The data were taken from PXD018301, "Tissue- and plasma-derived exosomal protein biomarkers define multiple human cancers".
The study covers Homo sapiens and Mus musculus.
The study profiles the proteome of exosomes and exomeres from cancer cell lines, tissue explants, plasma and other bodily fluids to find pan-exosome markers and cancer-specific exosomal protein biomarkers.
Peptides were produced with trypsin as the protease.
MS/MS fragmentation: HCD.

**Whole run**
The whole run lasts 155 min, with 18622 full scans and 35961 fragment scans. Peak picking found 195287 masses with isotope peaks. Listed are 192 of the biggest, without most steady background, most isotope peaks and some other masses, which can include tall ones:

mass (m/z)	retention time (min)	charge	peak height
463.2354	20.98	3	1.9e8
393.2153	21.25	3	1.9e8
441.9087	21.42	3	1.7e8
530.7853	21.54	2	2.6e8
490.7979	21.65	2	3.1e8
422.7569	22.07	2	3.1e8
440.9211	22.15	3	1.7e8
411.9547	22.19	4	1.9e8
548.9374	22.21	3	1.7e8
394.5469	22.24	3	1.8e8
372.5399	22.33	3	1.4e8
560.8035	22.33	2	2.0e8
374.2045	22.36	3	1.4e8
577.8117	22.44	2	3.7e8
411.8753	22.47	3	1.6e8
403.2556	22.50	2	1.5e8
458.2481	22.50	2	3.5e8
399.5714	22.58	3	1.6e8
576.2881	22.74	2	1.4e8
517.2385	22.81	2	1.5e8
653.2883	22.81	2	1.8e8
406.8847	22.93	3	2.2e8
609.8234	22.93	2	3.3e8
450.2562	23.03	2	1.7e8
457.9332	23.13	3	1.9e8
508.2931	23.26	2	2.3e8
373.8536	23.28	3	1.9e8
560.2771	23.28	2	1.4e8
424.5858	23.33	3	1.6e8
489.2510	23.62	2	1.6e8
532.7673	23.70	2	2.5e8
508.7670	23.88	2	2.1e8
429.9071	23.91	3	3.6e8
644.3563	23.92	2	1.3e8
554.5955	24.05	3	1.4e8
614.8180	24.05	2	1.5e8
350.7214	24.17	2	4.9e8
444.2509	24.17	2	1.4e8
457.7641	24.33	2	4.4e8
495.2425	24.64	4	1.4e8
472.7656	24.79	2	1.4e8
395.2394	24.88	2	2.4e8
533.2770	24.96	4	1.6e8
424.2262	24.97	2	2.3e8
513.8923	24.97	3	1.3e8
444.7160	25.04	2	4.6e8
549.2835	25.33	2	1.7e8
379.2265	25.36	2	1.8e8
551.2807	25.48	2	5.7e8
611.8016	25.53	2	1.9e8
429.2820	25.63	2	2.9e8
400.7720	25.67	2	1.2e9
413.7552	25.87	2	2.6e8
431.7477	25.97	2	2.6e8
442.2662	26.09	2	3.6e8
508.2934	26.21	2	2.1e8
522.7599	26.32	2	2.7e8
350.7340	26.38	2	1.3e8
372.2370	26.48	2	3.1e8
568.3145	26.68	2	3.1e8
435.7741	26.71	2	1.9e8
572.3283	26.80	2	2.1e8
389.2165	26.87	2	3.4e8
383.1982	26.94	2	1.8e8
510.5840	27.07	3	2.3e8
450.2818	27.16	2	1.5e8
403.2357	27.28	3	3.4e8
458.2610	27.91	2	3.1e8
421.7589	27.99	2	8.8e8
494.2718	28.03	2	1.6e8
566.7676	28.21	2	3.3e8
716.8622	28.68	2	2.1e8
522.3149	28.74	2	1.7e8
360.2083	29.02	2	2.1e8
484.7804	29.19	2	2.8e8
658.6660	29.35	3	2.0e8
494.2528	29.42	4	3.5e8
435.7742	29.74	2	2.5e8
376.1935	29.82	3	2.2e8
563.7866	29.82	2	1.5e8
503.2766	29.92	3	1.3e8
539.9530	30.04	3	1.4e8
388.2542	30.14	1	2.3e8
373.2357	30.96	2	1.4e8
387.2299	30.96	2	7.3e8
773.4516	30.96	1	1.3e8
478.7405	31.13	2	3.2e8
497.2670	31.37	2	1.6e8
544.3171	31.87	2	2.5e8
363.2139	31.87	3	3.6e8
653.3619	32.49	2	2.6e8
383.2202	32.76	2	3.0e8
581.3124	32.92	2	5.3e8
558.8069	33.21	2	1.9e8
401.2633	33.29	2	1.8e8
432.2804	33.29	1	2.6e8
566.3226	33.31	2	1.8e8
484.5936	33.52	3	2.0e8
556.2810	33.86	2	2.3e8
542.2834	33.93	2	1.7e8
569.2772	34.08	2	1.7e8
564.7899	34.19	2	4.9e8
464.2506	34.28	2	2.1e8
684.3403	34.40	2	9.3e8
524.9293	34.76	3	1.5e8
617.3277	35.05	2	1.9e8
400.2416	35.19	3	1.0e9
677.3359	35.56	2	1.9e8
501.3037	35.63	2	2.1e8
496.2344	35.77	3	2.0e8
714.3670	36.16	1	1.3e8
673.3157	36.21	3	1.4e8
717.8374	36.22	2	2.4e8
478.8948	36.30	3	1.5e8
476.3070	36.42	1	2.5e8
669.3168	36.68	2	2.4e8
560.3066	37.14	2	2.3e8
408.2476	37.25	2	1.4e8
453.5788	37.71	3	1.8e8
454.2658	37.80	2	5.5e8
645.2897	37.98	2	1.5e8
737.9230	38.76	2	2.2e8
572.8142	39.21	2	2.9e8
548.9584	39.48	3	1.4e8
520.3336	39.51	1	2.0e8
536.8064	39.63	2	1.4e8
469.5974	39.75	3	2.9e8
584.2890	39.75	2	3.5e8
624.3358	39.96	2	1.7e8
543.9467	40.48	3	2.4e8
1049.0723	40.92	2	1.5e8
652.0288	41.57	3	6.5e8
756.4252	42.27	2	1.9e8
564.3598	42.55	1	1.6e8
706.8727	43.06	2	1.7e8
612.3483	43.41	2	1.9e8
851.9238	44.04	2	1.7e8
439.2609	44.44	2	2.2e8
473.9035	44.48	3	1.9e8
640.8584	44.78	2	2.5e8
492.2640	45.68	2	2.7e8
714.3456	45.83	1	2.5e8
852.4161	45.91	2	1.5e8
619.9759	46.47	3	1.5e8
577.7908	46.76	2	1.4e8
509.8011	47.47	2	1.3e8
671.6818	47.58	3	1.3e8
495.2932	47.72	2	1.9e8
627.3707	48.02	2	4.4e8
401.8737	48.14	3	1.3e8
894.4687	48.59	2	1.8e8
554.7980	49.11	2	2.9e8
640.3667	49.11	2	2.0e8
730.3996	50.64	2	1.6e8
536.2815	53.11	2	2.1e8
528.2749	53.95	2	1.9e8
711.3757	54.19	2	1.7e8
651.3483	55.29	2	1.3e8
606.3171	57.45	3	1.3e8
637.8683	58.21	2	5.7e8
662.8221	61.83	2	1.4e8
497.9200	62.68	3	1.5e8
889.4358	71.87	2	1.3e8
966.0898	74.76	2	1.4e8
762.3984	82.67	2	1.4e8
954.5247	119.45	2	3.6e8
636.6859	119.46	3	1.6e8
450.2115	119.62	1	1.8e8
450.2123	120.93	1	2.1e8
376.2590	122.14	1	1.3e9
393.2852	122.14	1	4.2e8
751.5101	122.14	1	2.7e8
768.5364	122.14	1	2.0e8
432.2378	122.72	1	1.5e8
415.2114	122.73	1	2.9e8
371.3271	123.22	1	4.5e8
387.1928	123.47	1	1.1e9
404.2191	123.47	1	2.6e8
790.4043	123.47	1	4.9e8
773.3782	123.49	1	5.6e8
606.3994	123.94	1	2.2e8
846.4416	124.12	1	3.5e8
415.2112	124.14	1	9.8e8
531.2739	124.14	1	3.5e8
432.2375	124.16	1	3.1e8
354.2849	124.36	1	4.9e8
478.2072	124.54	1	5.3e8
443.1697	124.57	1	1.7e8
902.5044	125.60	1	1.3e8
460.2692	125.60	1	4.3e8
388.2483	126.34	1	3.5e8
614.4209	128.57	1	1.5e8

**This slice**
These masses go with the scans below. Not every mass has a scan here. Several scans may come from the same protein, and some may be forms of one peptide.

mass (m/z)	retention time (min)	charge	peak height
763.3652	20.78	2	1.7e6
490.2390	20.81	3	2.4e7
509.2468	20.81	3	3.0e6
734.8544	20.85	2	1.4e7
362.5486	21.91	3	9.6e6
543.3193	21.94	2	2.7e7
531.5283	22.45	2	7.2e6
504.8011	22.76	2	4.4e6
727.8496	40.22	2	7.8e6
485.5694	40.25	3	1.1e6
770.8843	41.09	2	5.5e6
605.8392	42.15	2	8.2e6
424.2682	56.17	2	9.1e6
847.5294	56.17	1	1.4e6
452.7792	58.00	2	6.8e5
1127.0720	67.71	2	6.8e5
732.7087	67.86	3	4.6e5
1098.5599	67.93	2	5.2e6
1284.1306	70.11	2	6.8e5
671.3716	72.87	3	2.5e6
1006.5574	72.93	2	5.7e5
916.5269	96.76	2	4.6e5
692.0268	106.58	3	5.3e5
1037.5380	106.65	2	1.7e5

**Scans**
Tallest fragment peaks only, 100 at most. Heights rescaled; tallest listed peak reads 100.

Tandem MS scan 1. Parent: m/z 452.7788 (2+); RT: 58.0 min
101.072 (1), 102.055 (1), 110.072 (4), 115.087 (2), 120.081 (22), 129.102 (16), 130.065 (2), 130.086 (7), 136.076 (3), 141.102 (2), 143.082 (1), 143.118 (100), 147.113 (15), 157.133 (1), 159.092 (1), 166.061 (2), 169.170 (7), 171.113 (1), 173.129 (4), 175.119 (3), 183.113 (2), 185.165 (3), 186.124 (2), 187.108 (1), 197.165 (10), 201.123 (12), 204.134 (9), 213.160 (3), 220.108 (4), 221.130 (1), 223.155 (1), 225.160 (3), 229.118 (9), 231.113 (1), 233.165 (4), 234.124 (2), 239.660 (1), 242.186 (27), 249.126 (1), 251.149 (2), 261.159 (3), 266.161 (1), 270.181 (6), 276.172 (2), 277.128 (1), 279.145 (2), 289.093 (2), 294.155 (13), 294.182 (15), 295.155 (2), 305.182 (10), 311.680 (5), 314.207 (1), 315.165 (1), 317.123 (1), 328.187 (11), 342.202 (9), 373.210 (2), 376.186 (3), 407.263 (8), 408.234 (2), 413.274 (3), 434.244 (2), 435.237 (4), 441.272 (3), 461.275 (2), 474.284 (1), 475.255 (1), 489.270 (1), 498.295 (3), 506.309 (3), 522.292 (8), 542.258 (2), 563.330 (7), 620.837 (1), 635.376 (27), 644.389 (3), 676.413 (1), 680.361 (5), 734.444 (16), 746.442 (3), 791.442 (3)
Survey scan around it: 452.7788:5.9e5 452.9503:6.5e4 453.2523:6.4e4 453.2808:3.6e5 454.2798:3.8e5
Peaks accounted for:
  120.081 immonium F
  129.102 y1-H2O
  130.086 y1-NH3
  143.118 a1
  147.113 y1
  171.113 b1
  185.165 int. VL-CO
  201.123 int. LD-CO
  213.160 int. VL
  229.118 int. LD
  233.165 int. FL-CO
  242.186 a2
  261.159 int. FL
  270.181 b2
  328.187 int. VLD
  376.186 int. LDF
  407.263 y3
  475.255 int. VLDF
  489.270 int. LDFL
  498.295 b4
  522.292 y4
  635.376 y5
  734.444 y6
Likeliest peptide: (+57.02)-IVLDFLK, very likely
Protein: Prolactin-7C1 (Prl7c1, Q9CRB5)

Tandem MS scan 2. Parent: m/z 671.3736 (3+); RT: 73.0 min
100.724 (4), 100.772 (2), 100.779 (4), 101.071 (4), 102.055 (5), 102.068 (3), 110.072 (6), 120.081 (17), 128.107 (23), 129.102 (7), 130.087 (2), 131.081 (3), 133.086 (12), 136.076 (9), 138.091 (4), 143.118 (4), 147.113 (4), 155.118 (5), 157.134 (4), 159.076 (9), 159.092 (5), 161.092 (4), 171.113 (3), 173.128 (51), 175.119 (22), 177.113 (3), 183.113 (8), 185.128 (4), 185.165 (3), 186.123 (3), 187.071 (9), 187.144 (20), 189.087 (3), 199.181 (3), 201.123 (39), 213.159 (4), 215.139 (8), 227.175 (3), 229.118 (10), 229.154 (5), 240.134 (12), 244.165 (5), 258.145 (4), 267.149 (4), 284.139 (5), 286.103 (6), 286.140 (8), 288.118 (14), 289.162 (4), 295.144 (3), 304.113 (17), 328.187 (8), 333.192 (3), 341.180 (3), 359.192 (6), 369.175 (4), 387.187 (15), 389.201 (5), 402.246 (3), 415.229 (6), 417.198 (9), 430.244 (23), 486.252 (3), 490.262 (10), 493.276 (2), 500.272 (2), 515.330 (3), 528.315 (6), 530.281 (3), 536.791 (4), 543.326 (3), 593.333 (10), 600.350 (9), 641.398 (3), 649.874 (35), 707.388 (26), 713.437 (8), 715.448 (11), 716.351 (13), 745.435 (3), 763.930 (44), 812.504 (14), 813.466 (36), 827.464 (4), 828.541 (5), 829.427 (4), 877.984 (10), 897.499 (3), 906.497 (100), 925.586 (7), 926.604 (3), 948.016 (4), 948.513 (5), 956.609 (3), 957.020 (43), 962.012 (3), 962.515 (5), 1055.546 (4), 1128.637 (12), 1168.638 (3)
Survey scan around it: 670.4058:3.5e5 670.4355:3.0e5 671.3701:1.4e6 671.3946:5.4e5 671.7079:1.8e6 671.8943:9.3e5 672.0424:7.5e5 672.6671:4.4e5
Peaks accounted for:
  102.055 immonium E
  131.081 int. TG-CO
  159.076 int. TG
  173.128 a2
  175.119 y1
  183.113 b2-H2O
  185.165 int. VL-CO
  187.071 int. GE
  199.181 int. IL-CO
  201.123 b2
  213.159 int. VL
  227.175 int. IL
  229.118 int. EV
  240.134 b3-H2O
  258.145 b3
  286.140 int. GEV
  288.118 int. TGE
  328.187 int. VLD
  359.192 a4
  369.175 b4-H2O
  387.187 b4
  486.252 b5
  490.262 y4
  493.276 y8++
  536.791 y9++
  593.333 y10++
  649.874 y11++
  707.388 y12++
  716.351 y6
  763.930 y13++
  813.466 y14++
  877.984 y15++
  897.499 y16-H2O++
  906.497 y16++
  948.016 y17-H2O++
  948.513 y17-NH3++
  957.020 y17++
  1055.546 y9-NH3
  1168.638 y10-NH3
Likeliest peptide: VTGEVLDILSRLPESVER, near certain
Protein: Flotillin-1 (Flot1, O08917)

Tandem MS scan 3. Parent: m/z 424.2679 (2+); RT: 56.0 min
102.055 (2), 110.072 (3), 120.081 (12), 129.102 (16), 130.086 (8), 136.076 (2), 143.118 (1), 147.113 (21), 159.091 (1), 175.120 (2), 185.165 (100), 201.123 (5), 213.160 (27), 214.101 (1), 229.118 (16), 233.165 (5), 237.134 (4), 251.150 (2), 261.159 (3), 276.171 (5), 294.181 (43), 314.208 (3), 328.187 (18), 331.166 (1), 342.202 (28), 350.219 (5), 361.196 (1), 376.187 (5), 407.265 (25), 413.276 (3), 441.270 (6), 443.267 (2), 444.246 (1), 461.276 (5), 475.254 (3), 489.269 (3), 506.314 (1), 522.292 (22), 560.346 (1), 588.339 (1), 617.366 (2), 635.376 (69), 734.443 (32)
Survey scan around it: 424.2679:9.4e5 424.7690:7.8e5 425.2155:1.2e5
Against scan 1, the neutral mass is about 57.02 Da lighter. Recurring here: scan 1's y1, y3, y4, y5 and y6. Shifted by that mass: that scan's b2 to 213.160, b4 to 441.270.
Peaks accounted for:
  120.081 immonium F
  129.102 y1-H2O
  130.086 y1-NH3
  147.113 y1
  185.165 a2
  201.123 int. LD-CO
  213.160 b2
  229.118 int. LD
  233.165 int. FL-CO
  261.159 int. FL
  328.187 int. VLD
  376.187 int. LDF
  407.265 y3
  413.276 a4
  441.270 b4
  475.254 int. VLDF
  489.269 int. LDFL
  522.292 y4
  560.346 a5
  588.339 b5
  617.366 y5-H2O
  635.376 y5
  734.443 y6
Likeliest peptide: IVLDFLK, near certain
Protein: Prolactin-7C1 (Prl7c1, Q9CRB5)

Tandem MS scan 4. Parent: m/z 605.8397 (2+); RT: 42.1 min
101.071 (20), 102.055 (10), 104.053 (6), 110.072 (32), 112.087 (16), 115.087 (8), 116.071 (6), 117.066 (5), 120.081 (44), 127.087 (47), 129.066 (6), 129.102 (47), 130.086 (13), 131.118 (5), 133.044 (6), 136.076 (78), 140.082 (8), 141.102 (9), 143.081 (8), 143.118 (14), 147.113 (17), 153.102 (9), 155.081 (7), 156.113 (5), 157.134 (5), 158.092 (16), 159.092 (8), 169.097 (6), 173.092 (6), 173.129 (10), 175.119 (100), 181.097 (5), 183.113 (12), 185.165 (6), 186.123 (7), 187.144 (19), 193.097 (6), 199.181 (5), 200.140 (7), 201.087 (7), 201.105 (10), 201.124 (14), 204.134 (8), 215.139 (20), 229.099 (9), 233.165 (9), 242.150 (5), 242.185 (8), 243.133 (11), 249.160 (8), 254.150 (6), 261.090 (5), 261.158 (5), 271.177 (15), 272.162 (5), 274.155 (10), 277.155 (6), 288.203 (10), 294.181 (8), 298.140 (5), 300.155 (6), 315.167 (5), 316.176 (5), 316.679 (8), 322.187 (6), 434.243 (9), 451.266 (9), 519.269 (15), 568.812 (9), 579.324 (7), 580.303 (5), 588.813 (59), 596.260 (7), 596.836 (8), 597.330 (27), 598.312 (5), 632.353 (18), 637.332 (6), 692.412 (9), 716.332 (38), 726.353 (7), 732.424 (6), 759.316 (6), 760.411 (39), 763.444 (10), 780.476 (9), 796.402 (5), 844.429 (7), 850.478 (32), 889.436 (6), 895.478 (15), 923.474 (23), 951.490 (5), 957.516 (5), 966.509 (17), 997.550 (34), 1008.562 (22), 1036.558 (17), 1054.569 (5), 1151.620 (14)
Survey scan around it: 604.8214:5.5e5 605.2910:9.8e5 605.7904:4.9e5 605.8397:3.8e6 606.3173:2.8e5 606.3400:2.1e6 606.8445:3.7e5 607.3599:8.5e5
Peaks accounted for:
  101.071 immonium Q
  112.087 immonium R-NH3
  120.081 immonium F
  136.076 immonium Y
  158.092 y1-NH3
  175.119 y1
  254.150 int. TGL-H2O
  271.177 y2-NH3
  272.162 int. TGL
  288.203 y2
  316.679 b5++
  451.266 y3
  519.269 b4
  579.324 y4
  596.836 precursor-H2O++
  597.330 precursor-NH3++
  632.353 b5
  692.412 y5
  760.411 b6
  850.478 y7
  895.478 a7
  923.474 b7
  997.550 y8
  1008.562 a8
  1036.558 b8
Likeliest peptide: (+57.02)-RFTGLQYLR, toss-up
Protein: Lumican (Lum, P51885), if the peptide is right

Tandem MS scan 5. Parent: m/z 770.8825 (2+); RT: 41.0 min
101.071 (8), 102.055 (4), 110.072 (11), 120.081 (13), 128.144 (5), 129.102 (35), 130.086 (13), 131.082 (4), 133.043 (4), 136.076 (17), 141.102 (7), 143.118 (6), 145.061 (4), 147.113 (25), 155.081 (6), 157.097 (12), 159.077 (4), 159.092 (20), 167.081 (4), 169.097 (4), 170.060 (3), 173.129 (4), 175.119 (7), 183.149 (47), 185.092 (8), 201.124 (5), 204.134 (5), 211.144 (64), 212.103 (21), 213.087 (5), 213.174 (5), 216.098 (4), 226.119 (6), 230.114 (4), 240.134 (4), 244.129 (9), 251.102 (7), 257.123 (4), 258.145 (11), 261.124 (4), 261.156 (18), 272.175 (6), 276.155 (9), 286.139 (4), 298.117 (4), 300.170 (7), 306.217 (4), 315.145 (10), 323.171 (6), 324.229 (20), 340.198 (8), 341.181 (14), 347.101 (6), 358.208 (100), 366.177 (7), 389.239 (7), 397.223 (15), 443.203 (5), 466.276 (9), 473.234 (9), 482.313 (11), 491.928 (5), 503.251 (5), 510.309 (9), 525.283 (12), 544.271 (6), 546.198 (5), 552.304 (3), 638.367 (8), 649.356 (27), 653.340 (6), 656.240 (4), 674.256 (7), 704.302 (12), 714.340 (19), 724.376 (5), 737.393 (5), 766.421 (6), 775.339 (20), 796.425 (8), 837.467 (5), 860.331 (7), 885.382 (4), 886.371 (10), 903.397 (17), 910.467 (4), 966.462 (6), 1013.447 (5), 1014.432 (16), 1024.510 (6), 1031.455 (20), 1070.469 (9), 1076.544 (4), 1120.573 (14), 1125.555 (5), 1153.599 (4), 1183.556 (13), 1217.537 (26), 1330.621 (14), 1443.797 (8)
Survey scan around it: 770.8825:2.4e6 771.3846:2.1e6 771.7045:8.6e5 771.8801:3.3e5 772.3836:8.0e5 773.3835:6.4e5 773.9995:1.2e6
Peaks accounted for:
  101.071 immonium Q
  129.102 y1-H2O
  130.086 y1-NH3
  133.043 immonium C(cam)
  147.113 y1
  159.092 immonium W
  183.149 a2
  185.092 int. DP-CO
  211.144 b2
  212.103 int. PN
  213.087 int. DP
  244.129 y2-NH3
  257.123 int. QQ
  261.156 y2
  272.175 int. LW-CO
  300.170 int. LW
  306.217 b3-H2O
  315.145 int. WQ
  324.229 b3
  340.198 y3-H2O
  341.181 y3-NH3
  347.101 int. C(+57.02)AD
  358.208 y3
  397.223 int. PLW
  443.203 int. WQQ
  473.234 y4
  482.313 a4
  510.309 b4
  525.283 int. PLWQ
  544.271 y5
  638.367 b5
  653.340 int. PLWQQ
  704.302 y6
  714.340 y12++
  724.376 int. PLWQQA
  766.421 b6
  775.339 y7
  837.467 b7
  885.382 y8-H2O
  886.371 y8-NH3
  903.397 y8
  1013.447 y9-H2O
  1014.432 y9-NH3
  1031.455 y9
  1183.556 b10
  1217.537 y10
  1330.621 y11
Likeliest peptide: LPLWQQAC(+57.02)ADPNK, near certain
Protein: BAR/IMD domain-containing adapter protein 2 (Baiap2, Q8BKX1)

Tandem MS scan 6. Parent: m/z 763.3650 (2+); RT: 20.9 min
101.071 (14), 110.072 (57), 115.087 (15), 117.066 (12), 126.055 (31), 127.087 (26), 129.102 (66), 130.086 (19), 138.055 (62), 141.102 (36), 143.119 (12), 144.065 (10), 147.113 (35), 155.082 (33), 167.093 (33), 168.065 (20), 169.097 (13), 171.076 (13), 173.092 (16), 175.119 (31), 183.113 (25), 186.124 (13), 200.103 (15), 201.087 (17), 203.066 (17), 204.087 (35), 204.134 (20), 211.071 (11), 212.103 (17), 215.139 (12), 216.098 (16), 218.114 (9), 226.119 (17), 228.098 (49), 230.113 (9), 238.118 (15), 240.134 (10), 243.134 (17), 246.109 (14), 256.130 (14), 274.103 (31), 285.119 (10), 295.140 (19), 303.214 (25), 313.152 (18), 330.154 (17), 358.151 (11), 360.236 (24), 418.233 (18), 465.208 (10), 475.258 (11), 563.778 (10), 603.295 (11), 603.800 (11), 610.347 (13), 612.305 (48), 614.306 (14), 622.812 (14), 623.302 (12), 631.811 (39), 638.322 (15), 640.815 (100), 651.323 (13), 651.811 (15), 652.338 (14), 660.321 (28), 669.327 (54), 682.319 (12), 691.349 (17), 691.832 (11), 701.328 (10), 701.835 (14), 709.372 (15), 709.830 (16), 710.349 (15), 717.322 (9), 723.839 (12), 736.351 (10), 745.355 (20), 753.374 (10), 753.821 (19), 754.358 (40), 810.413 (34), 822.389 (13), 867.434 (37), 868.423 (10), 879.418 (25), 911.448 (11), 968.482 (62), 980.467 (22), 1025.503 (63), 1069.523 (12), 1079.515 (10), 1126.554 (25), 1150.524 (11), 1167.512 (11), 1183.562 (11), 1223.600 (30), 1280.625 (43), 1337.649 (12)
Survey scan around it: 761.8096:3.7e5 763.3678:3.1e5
Peaks accounted for:
  129.102 y1-H2O
  130.086 y1-NH3
  147.113 y1
  171.076 b2-H2O
  212.103 int. GPG
  216.098 int. GTG
  218.114 a3
  228.098 b3-H2O
  230.113 int. GTA
  238.118 int. TGP-H2O
  246.109 b3
  256.130 int. TGP
  303.214 y2
  313.152 int. TGPG
  475.258 y3
  563.778 y10++
  631.811 y12-H2O++
  638.322 y4
  640.815 y12++
  660.321 y13-H2O++
  669.327 y13++
  691.349 y5-H2O
  709.372 y5
  754.358 precursor-H2O++
  810.413 y6
  867.434 y7
  968.482 y8
  1025.503 y9
  1126.554 y10
  1183.562 y11
  1280.625 y12
  1337.649 y13
Likeliest peptide: STGPGTGTGTAYD(+57.02)RK, likely
Protein: Claudin-3 (Cldn3, Q9Z0G9), if the peptide is right

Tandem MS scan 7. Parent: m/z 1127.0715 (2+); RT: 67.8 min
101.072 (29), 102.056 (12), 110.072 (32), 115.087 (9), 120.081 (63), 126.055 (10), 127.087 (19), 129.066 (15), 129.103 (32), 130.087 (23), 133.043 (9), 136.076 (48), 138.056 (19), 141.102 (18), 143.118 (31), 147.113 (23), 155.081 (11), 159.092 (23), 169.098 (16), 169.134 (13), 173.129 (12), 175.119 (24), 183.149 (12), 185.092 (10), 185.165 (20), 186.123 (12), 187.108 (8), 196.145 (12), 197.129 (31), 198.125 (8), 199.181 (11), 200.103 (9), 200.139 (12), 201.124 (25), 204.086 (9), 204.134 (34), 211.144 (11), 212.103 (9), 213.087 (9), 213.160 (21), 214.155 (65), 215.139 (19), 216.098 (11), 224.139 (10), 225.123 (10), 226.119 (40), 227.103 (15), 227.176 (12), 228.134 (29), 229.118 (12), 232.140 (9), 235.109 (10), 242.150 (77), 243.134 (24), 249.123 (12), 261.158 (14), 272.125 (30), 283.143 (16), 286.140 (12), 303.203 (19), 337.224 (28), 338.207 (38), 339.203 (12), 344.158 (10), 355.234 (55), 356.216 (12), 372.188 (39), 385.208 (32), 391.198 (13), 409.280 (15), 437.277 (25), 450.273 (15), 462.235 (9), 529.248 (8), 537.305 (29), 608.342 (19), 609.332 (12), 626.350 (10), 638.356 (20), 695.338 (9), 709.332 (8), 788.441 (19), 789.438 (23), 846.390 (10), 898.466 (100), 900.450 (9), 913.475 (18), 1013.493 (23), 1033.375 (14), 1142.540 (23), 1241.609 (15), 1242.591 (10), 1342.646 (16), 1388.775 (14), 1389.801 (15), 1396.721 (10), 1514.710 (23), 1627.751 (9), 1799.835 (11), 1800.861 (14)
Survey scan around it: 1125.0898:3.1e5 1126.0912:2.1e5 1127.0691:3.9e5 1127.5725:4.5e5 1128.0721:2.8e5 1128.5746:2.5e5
Peaks accounted for: none
Likeliest peptide: unassigned

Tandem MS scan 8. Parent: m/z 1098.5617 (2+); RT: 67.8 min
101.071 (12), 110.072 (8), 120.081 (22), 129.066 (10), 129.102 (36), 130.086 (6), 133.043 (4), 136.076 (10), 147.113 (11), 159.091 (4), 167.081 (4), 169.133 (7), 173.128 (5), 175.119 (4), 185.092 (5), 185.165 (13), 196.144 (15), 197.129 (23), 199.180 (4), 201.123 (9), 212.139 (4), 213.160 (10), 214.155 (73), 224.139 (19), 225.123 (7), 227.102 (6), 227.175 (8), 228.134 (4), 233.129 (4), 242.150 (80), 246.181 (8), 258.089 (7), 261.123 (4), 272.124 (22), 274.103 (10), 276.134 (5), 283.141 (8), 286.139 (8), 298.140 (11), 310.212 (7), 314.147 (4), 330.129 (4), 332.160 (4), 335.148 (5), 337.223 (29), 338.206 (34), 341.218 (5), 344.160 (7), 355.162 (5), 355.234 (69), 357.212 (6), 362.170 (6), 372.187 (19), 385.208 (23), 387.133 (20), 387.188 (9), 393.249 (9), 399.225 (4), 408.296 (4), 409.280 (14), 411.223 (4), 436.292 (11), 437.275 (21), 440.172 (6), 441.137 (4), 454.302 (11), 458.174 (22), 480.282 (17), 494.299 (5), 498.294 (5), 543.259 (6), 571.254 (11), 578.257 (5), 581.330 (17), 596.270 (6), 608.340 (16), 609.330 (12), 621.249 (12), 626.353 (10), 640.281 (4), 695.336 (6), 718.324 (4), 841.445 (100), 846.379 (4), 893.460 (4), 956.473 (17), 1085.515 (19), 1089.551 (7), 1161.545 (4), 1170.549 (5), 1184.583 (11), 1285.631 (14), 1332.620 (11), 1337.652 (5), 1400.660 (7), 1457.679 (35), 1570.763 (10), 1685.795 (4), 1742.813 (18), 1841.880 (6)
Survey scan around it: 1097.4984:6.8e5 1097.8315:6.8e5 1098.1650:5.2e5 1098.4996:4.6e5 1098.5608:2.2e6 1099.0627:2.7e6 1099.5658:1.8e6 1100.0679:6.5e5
Peaks accounted for:
  101.071 a1
  120.081 immonium F
  129.102 y1-H2O
  130.086 y1-NH3
  136.076 immonium Y
  147.113 y1
  173.128 int. TV-CO
  185.165 int. LV-CO
  199.180 int. IL-CO
  201.123 int. TV
  213.160 int. LV
  214.155 a2
  224.139 b2-H2O
  225.123 b2-NH3
  227.175 int. IL
  233.129 int. PY-CO
  242.150 b2
  246.181 y2
  261.123 int. PY
  272.124 int. VGD
  274.103 int. GDT
  286.139 int. GDI
  337.223 b3-H2O
  338.206 b3-NH3
  344.160 int. PYT-H2O
  355.234 b3
  362.170 int. PYT
  385.208 int. LVGD
  387.188 int. IGDT
  393.249 y3
  436.292 b4-H2O
  437.275 b4-NH3
  454.302 b4
  480.282 y4
  494.299 b5-NH3
  581.330 y5
  596.270 int. PYTSF
  608.340 b6-H2O
  609.330 b6-NH3
  626.353 b6
  695.336 int. PYTSFV
  841.445 y7
  956.473 y8
  1085.515 y9
  1089.551 precursor-H2O++
  1184.583 y10
  1285.631 y11
  1337.652 b13-H2O
  1400.660 y12
  1457.679 y13
  1570.763 y14
  1685.795 y15
  1742.813 y16
  1841.880 y17
Likeliest peptide: QILVGDIGDTVEDPYTSFVK, near certain
Protein: Cofilin-2 (Cfl2, P45591)

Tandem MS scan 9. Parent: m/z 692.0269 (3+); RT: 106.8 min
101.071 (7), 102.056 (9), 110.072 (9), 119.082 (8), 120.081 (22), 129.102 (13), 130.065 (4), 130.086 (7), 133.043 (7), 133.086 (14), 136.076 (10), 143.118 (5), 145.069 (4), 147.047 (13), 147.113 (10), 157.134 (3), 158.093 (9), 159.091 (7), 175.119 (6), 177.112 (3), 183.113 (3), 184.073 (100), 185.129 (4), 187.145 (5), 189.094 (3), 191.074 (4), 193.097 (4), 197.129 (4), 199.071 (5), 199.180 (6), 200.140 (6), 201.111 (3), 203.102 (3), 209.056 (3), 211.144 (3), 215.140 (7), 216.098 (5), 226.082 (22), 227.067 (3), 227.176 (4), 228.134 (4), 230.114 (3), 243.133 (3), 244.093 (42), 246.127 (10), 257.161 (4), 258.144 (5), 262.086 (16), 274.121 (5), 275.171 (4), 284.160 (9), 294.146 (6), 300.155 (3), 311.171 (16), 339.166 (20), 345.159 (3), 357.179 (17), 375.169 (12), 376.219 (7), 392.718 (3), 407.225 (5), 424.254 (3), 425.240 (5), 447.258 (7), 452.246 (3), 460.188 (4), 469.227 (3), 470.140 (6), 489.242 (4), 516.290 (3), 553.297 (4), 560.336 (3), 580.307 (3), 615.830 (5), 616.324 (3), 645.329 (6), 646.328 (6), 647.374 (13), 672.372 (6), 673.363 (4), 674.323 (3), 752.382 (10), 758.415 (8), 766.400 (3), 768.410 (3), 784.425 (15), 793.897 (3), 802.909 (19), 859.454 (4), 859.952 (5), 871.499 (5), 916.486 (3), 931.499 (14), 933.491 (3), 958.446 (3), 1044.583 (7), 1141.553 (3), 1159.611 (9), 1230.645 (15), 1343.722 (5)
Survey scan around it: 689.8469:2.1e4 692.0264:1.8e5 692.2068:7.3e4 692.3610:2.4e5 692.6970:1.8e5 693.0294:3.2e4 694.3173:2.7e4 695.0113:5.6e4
Peaks accounted for:
  101.071 immonium Q
  102.056 a1
  110.072 immonium H
  120.081 immonium F
  129.102 y1-H2O
  130.086 y1-NH3
  133.043 immonium C(cam)
  147.113 y1
  187.145 int. LT-CO
  197.129 int. LT-H2O
  199.180 int. LL-CO
  200.140 int. NL-CO
  215.140 int. LT
  216.098 a2
  226.082 b2-H2O
  227.067 b2-NH3
  227.176 int. LL
  228.134 int. NL
  230.114 int. TQ
  244.093 b2
  246.127 int. C(+57.02)L-CO
  257.161 y2-H2O
  258.144 y2-NH3
  262.086 int. TC(+57.02)
  274.121 int. C(+57.02)L
  275.171 y2
  300.155 int. LAD
  339.166 b3-H2O
  345.159 int. C(+57.02)LA
  357.179 b3
  375.169 int. LTC(+57.02)
  376.219 y3
  392.718 y7++
  447.258 y4
  452.246 b4-H2O
  460.188 int. C(+57.02)LAD
  553.297 b5-H2O
  560.336 y5
  580.307 y10++
  615.830 y11++
  647.374 y6
  672.372 y12++
  752.382 y13++
  784.425 y7
  793.897 y14-H2O++
  802.909 y14++
  859.454 y15++
  859.952 y15++ iso1
  931.499 y8
  1044.583 y9
  1159.611 y10
  1230.645 y11
  1343.722 y12
Likeliest peptide: ENLLTC(+57.02)LADLFHSIATQK, near certain
Protein: Ubiquitin carboxyl-terminal hydrolase 12 (Usp12, Q9D9M2) (or a close relative)
Further peaks fit a co-eluting peptide: IATLYLPLFGLLIENVQR, 3+, precursor 691.74. Ions: y1 175.119, b2 185.129, y4 516.290, y5 645.329, y6 758.415, y7 871.499

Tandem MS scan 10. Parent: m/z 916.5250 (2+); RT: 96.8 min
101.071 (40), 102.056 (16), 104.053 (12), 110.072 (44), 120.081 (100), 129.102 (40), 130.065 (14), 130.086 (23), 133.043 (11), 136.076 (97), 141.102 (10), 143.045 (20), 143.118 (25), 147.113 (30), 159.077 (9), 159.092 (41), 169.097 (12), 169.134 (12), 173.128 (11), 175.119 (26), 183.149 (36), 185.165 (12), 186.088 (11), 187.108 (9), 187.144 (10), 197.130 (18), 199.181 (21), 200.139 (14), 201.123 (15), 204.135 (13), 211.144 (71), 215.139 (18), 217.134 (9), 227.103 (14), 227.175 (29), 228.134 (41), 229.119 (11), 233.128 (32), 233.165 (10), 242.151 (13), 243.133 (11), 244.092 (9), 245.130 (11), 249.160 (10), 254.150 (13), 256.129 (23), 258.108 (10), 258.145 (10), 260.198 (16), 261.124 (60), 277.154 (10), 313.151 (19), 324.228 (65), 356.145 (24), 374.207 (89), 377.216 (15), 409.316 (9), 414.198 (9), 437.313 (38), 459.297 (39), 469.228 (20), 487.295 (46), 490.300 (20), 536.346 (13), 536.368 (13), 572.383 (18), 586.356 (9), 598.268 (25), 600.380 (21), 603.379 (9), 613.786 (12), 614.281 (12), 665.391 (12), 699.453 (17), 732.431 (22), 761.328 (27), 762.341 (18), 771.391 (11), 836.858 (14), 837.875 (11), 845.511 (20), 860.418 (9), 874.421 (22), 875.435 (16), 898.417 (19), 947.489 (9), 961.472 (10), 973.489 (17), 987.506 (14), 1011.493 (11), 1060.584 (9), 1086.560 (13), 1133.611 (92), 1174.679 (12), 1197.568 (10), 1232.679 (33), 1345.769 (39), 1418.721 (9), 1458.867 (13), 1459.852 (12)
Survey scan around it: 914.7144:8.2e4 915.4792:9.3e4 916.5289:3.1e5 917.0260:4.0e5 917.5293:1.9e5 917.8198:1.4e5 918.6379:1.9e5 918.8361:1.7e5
Peaks accounted for:
  102.056 immonium E
  129.102 y1-H2O
  130.086 y1-NH3
  136.076 immonium Y
  147.113 y1
  233.128 a2
  260.198 y2
  261.124 b2
  324.228 int. PLI
  356.145 int. PEE
  374.207 b3
  437.313 int. PLII
  459.297 a4
  469.228 int. PEEI
  487.295 b4
  536.346 y4
  572.383 a5
  600.380 b5
  665.391 y5
  699.453 b6
  1133.611 y9
  1232.679 y10
  1345.769 y11
  1458.867 y12
Likeliest peptide: YPLIIVPEEIEYLLK, near certain
Protein: Switch-associated protein 70 (Swap70, Q6A028)

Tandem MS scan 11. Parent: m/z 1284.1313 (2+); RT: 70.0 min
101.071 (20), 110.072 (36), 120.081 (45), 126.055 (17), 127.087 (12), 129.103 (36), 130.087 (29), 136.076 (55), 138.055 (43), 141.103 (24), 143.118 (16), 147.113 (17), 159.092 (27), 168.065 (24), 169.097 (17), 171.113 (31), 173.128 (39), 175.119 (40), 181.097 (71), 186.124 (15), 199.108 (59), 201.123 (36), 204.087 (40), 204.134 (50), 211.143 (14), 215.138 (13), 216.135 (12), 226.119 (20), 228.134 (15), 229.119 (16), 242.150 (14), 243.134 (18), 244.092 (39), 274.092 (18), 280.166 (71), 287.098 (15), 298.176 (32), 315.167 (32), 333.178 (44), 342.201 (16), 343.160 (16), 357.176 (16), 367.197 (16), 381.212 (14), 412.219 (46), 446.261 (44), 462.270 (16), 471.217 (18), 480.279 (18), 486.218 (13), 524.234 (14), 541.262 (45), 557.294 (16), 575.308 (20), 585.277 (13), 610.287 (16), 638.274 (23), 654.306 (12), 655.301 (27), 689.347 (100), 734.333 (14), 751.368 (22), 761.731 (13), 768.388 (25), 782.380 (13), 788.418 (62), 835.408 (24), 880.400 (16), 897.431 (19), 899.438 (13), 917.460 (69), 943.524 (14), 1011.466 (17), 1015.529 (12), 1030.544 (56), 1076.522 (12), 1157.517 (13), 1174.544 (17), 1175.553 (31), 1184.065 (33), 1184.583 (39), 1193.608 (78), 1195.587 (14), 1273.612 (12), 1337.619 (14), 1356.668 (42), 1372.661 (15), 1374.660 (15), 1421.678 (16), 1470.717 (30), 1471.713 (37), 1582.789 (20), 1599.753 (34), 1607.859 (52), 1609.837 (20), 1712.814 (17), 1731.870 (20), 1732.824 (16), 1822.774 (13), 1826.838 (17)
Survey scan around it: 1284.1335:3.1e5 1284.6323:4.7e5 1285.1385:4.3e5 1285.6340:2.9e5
Peaks accounted for:
  129.103 y1-H2O
  130.087 y1-NH3
  136.076 immonium Y
  147.113 y1
  173.128 a2
  201.123 b2
  280.166 b3-H2O
  298.176 b3
  315.167 y2-H2O
  333.178 y2
  342.201 int. LEV
  343.160 int. VNE
  357.176 int. ENL
  381.212 b4-H2O
  412.219 int. PTVN
  446.261 y3
  471.217 int. NENL
  480.279 b5-H2O
  486.218 int. ENLE
  541.262 int. PTVNE
  557.294 y4-H2O
  575.308 y4
  689.347 y5
  788.418 y6
  899.438 y7-H2O
  917.460 y7
  1030.544 y8
  1175.553 y19-NH3++
  1184.065 y19++
  1193.608 y9
  1356.668 y10
  1374.660 b12
  1470.717 y11
  1471.713 y11 iso1
  1599.753 y12
Likeliest peptide: SIPTVNENLENYYLEVNELE(+57.02)K, likely or SIPTVNENLENYYLEVNELEK(+57.02), long shot
Protein: Lumican (Lum, P51885), if the peptide is right

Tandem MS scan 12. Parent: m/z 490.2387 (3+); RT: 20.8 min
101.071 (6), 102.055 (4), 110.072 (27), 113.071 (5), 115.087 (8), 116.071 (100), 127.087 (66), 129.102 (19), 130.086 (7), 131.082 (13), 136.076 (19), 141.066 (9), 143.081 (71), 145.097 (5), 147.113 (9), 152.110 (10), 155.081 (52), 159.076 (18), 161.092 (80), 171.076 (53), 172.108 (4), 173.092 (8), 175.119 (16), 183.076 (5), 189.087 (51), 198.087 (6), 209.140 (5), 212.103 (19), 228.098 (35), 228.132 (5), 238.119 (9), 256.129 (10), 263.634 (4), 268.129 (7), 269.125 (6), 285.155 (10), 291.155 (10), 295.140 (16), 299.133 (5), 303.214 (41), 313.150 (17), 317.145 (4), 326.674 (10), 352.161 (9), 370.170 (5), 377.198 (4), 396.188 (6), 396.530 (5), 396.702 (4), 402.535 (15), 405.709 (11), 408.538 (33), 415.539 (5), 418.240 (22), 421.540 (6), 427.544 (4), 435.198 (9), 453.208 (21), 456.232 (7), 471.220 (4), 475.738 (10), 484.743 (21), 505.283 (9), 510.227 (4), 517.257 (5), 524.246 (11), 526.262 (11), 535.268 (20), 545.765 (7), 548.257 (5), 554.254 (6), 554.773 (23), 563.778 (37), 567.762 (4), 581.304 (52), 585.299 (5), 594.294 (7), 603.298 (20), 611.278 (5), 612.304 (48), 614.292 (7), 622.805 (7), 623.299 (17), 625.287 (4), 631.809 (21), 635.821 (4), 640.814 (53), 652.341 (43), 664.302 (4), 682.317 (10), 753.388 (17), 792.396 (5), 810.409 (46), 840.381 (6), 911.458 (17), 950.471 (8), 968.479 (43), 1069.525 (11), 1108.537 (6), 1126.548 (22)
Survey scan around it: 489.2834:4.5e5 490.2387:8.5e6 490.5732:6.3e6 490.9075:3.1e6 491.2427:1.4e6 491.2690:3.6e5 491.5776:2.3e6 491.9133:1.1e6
Peaks accounted for:
  127.087 int. GP-CO
  129.102 y1-H2O
  130.086 y1-NH3
  131.082 int. TG-CO
  136.076 immonium Y
  141.066 int. TG-H2O
  145.097 int. TA-CO
  147.113 y1
  152.110 y2++
  155.081 int. GP
  159.076 int. TG
  161.092 a2
  171.076 b2-H2O
  173.092 int. TA
  189.087 b2
  212.103 int. GPG
  228.098 b3-H2O
  238.119 int. TGP-H2O
  256.129 int. TGP
  291.155 y4++
  303.214 y2
  313.150 int. TGPG
  317.145 int. GTGT
  326.674 y5++
  377.198 y6++
  396.702 y7-H2O++
  405.709 y7++
  408.538 y12+++
  418.240 y3
  427.544 y13+++
  435.198 int. YDR
  456.232 y8++
  471.220 int. PGTGTG
  475.738 y9-H2O++
  484.743 y9++
  526.262 y10-H2O++
  535.268 y10++
  554.773 y11-H2O++
  563.778 y11++
  581.304 y4
  603.298 y12-H2O++
  612.304 y12++
  631.809 y13-H2O++
  640.814 y13++
  652.341 y5
  753.388 y6
  792.396 y7-H2O
  810.409 y7
  911.458 y8
  950.471 y9-H2O
  968.479 y9
  1069.525 y10
  1108.537 y11-H2O
  1126.548 y11
Likeliest peptide: STGPGTGTGTAYDRK, near certain
Protein: Claudin-3 (Cldn3, Q9Z0G9)

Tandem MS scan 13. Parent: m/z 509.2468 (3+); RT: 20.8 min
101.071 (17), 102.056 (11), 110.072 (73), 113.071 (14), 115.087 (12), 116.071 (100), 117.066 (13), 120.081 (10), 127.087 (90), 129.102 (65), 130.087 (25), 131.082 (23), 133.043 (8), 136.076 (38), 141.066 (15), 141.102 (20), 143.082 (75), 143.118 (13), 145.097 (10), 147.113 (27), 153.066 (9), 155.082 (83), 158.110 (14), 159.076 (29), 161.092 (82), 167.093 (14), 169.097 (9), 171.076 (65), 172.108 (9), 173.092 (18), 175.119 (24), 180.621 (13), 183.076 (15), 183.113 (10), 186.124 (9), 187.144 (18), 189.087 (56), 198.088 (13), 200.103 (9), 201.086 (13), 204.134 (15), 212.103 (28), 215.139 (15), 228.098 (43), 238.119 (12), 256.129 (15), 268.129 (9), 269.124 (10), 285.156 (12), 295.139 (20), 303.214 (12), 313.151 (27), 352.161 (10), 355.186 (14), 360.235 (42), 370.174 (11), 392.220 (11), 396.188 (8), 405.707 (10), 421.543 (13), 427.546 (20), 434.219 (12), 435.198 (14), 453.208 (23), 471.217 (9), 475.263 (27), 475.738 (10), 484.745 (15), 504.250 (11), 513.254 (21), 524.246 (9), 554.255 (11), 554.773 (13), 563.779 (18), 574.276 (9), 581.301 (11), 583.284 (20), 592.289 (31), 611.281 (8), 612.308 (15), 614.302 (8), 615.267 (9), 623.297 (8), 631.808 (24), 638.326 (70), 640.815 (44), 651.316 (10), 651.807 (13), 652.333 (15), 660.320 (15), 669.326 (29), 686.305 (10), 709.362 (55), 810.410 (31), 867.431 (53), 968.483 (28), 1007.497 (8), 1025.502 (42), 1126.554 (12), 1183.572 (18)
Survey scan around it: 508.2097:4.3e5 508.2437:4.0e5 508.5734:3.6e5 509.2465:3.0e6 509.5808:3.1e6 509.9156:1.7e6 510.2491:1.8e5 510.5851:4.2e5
Compared with scan 12, this peptide measures about 57.02 Da heavier. The peaks in common include that scan's b2, y1 and y2. Moved by the same mass, divided by the ion's charge: that scan's y3 to 475.263, y4 to 638.326, y5 to 709.362, y5++ to 355.186, y6 to 810.410.
Peaks accounted for:
  127.087 int. GP-CO
  129.102 y1-H2O
  130.087 y1-NH3
  131.082 int. TG-CO
  136.076 immonium Y
  141.066 int. TG-H2O
  145.097 int. TA-CO
  147.113 y1
  155.082 int. GP
  159.076 int. TG
  161.092 a2
  171.076 b2-H2O
  173.092 int. TA
  189.087 b2
  212.103 int. GPG
  228.098 b3-H2O
  238.119 int. TGP-H2O
  256.129 int. TGP
  303.214 y2
  313.151 int. TGPG
  355.186 y5++
  405.707 y6++
  427.546 y12+++
  434.219 y7++
  471.217 int. PGTGTG
  475.263 y3
  475.738 y8-H2O++
  484.745 y8++
  504.250 y9-H2O++
  513.254 y9++
  554.773 y10-H2O++
  563.779 y10++
  583.284 y11-H2O++
  592.289 y11++
  631.808 y12-H2O++
  638.326 y4
  640.815 y12++
  660.320 y13-H2O++
  669.326 y13++
  709.362 y5
  810.410 y6
  867.431 y7
  968.483 y8
  1007.497 y9-H2O
  1025.502 y9
  1126.554 y10
  1183.572 y11
Likeliest peptide: STGPGTGTGTAYD(+57.02)RK, likely
Protein: Claudin-3 (Cldn3, Q9Z0G9), if the peptide is right

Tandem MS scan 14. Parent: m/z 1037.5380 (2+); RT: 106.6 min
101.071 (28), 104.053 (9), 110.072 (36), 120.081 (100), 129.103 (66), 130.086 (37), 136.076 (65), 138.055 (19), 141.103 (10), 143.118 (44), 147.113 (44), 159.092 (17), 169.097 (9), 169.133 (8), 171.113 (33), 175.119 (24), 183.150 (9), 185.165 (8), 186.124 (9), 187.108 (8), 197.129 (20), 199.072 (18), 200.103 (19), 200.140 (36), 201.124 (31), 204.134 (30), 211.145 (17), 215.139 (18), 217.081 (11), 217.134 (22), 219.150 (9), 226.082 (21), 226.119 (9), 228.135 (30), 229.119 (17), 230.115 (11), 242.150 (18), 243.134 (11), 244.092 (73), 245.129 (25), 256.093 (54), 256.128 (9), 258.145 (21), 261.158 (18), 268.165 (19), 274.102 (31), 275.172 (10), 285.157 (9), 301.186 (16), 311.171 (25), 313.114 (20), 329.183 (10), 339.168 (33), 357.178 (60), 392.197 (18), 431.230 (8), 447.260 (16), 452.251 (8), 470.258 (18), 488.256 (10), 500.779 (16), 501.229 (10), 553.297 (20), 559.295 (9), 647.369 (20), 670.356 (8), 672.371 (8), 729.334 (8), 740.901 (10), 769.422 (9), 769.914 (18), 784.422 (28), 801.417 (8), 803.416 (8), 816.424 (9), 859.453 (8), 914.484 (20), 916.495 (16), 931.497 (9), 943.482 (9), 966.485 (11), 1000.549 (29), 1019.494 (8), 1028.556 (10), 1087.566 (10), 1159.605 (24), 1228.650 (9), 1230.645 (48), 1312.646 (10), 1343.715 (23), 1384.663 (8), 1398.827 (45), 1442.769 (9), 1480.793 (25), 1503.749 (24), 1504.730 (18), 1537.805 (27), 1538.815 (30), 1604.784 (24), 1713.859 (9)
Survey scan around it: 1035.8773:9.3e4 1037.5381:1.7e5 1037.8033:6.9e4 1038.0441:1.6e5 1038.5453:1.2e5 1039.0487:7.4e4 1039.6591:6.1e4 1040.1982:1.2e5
Same neutral mass as scan 9, at another charge and at about the same time. Recurring here: scan 9's y6, y7, y8, y10, y11, y12, y12++ and y15++.
Peaks accounted for:
  101.071 immonium Q
  110.072 immonium H
  120.081 immonium F
  129.103 y1-H2O
  130.086 y1-NH3
  147.113 y1
  226.082 b2-H2O
  244.092 b2
  258.145 y2-NH3
  275.172 y2
  329.183 a3
  339.168 b3-H2O
  357.178 b3
  447.260 y4
  452.251 b4-H2O
  470.258 b4
  488.256 int. LLTC(+57.02)
  553.297 b5-H2O
  647.369 y6
  672.371 y12++
  784.422 y7
  859.453 y15++
  914.484 y8-NH3
  931.497 y8
  1159.605 y10
  1230.645 y11
  1343.715 y12
  1503.749 y13
  1604.784 y14
Likeliest peptide: ENLLTC(+57.02)LADLFHSIATQK, near certain
Protein: Ubiquitin carboxyl-terminal hydrolase 12 (Usp12, Q9D9M2) (or a close relative)

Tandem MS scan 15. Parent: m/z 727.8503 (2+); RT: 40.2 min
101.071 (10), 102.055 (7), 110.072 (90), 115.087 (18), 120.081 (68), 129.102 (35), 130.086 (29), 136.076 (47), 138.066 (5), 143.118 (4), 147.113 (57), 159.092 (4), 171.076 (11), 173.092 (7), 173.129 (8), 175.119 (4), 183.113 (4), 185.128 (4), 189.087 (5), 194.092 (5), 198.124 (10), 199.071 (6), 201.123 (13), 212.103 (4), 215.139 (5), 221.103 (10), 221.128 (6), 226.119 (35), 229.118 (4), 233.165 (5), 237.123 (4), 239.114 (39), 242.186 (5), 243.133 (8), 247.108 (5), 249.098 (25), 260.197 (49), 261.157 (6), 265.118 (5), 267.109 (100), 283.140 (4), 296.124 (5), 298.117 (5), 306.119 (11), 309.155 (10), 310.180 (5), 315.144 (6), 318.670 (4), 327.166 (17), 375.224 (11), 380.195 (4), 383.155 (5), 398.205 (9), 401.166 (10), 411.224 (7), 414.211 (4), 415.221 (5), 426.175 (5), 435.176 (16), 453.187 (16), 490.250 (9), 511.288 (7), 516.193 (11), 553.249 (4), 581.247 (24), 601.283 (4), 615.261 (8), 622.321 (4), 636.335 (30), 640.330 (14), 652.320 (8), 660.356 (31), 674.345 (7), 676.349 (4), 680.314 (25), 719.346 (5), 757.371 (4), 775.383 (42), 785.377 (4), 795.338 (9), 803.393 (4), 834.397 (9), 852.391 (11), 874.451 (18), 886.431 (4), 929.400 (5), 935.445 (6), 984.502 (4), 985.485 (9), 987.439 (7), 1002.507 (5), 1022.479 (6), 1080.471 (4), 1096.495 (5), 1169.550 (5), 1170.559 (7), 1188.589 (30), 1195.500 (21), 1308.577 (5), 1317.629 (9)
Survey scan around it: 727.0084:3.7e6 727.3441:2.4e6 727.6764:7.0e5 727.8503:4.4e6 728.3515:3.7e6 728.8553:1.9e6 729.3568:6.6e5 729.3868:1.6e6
Peaks accounted for:
  101.071 immonium Q
  102.055 immonium E
  110.072 immonium H
  129.102 y1-H2O
  130.086 y1-NH3
  147.113 y1
  159.092 immonium W
  201.123 int. LD-CO
  229.118 int. LD
  239.114 a2
  242.186 y2-H2O
  249.098 b2-H2O
  260.197 y2
  267.109 b2
  315.144 int. WQ
  375.224 y3
  401.166 int. N(+0.98)GLD
  414.211 int. WQV
  435.176 b3-H2O
  453.187 b3
  490.250 y4
  553.249 a4
  581.247 b4
  652.320 a5
  660.356 y6
  680.314 b5
  757.371 y7-H2O
  775.383 y7
  795.338 b6
  874.451 y8
  984.502 y9-H2O
  985.485 y9-NH3
  1002.507 y9
  1080.471 b9
  1188.589 y10
  1195.500 b10
  1308.577 b11
  1317.629 y11
Likeliest peptide: HEWQVN(+0.98)GLDDIK, near certain
Protein: Cofilin-2 (Cfl2, P45591)

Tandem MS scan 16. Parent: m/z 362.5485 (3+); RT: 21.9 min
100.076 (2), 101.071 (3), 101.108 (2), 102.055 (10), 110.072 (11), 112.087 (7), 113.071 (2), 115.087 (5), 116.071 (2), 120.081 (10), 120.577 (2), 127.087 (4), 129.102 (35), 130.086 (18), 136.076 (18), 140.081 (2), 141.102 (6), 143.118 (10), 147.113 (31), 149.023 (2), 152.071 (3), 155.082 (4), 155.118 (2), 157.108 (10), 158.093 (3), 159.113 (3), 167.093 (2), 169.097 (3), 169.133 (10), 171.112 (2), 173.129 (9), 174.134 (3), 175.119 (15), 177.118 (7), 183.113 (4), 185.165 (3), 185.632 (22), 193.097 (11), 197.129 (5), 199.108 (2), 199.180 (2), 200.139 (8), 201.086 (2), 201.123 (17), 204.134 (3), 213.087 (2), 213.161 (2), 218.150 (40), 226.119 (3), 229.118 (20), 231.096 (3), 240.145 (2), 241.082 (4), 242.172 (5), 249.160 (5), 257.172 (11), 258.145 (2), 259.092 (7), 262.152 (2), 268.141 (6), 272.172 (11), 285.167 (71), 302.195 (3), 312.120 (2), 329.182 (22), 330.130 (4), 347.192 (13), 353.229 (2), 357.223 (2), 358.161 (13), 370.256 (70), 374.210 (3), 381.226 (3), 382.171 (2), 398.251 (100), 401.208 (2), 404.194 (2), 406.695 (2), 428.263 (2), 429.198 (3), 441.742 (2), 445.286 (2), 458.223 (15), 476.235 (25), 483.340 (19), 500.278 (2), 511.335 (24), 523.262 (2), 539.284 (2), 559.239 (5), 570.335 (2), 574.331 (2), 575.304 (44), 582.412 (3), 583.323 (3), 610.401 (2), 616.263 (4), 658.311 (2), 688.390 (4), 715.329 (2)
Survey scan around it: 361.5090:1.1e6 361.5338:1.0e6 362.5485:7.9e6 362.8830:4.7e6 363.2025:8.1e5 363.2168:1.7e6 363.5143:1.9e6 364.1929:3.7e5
Peaks accounted for:
  101.071 immonium Q
  101.108 immonium K
  102.055 immonium E
  112.087 immonium R-NH3
  129.102 y1-H2O
  130.086 y1-NH3
  147.113 y1
  185.165 int. IV-CO
  200.139 y2-H2O
  201.086 int. EA
  201.123 y2-NH3
  213.161 int. IV
  218.150 y2
  229.118 int. VE
  231.096 int. EE-CO
  241.082 int. EE-H2O
  257.172 a2
  259.092 int. EE
  268.141 b2-NH3
  285.167 b2
  312.120 int. EEA-H2O
  329.182 y3-H2O
  330.130 int. EEA
  347.192 y3
  358.161 int. VEE
  370.256 a3
  381.226 b3-NH3
  398.251 b3
  429.198 int. VEEA
  458.223 y4-H2O
  476.235 y4
  483.340 a4
  511.335 b4
  575.304 y5
  582.412 a5
  610.401 b5
  688.390 y6
Likeliest peptide: RQIIVEEAK, near certain
Protein: Cofilin-2 (Cfl2, P45591)

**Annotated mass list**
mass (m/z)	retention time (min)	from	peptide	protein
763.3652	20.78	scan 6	STGPGTGTGTAYD(+57.02)RK (uncertain)	Cldn3, if the peptide is right
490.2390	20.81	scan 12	STGPGTGTGTAYDRK	Cldn3
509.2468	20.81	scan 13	STGPGTGTGTAYD(+57.02)RK (uncertain)	Cldn3, if the peptide is right
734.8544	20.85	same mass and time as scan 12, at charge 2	STGPGTGTGTAYDRK	Cldn3
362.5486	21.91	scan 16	RQIIVEEAK	Cfl2
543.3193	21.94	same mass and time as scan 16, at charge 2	RQIIVEEAK	Cfl2
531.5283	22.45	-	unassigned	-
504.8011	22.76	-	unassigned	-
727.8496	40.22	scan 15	HEWQVN(+0.98)GLDDIK	Cfl2
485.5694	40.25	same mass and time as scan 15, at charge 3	HEWQVN(+0.98)GLDDIK	Cfl2
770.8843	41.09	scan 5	LPLWQQAC(+57.02)ADPNK	Baiap2
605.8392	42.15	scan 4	(+57.02)-RFTGLQYLR (only a guess)	Lum, if the peptide is right
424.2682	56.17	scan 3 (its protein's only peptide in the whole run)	IVLDFLK	Prl7c1 (rests on one peptide)
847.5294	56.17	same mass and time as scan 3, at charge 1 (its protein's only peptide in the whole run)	IVLDFLK	Prl7c1 (rests on one peptide)
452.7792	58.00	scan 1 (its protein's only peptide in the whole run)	(+57.02)-IVLDFLK	Prl7c1 (rests on one peptide)
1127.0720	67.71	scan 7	unassigned	-
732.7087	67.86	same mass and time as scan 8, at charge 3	QILVGDIGDTVEDPYTSFVK	Cfl2
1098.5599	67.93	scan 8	QILVGDIGDTVEDPYTSFVK	Cfl2
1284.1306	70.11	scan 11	SIPTVNENLENYYLEVNELE(+57.02)K (uncertain)	Lum, if the peptide is right
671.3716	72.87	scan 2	VTGEVLDILSRLPESVER	Flot1
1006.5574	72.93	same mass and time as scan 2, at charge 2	VTGEVLDILSRLPESVER	Flot1
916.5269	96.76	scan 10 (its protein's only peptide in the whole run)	YPLIIVPEEIEYLLK	Swap70 (rests on one peptide)
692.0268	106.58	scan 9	ENLLTC(+57.02)LADLFHSIATQK	Usp12 (or a close relative)
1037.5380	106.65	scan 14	ENLLTC(+57.02)LADLFHSIATQK	Usp12 (or a close relative)

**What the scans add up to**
- Scans 8, 15 and 16: 3 peptides of Cofilin-2 (Cfl2, P45591). These scans cover residues 45-73 and 133-144 of its 166 residues.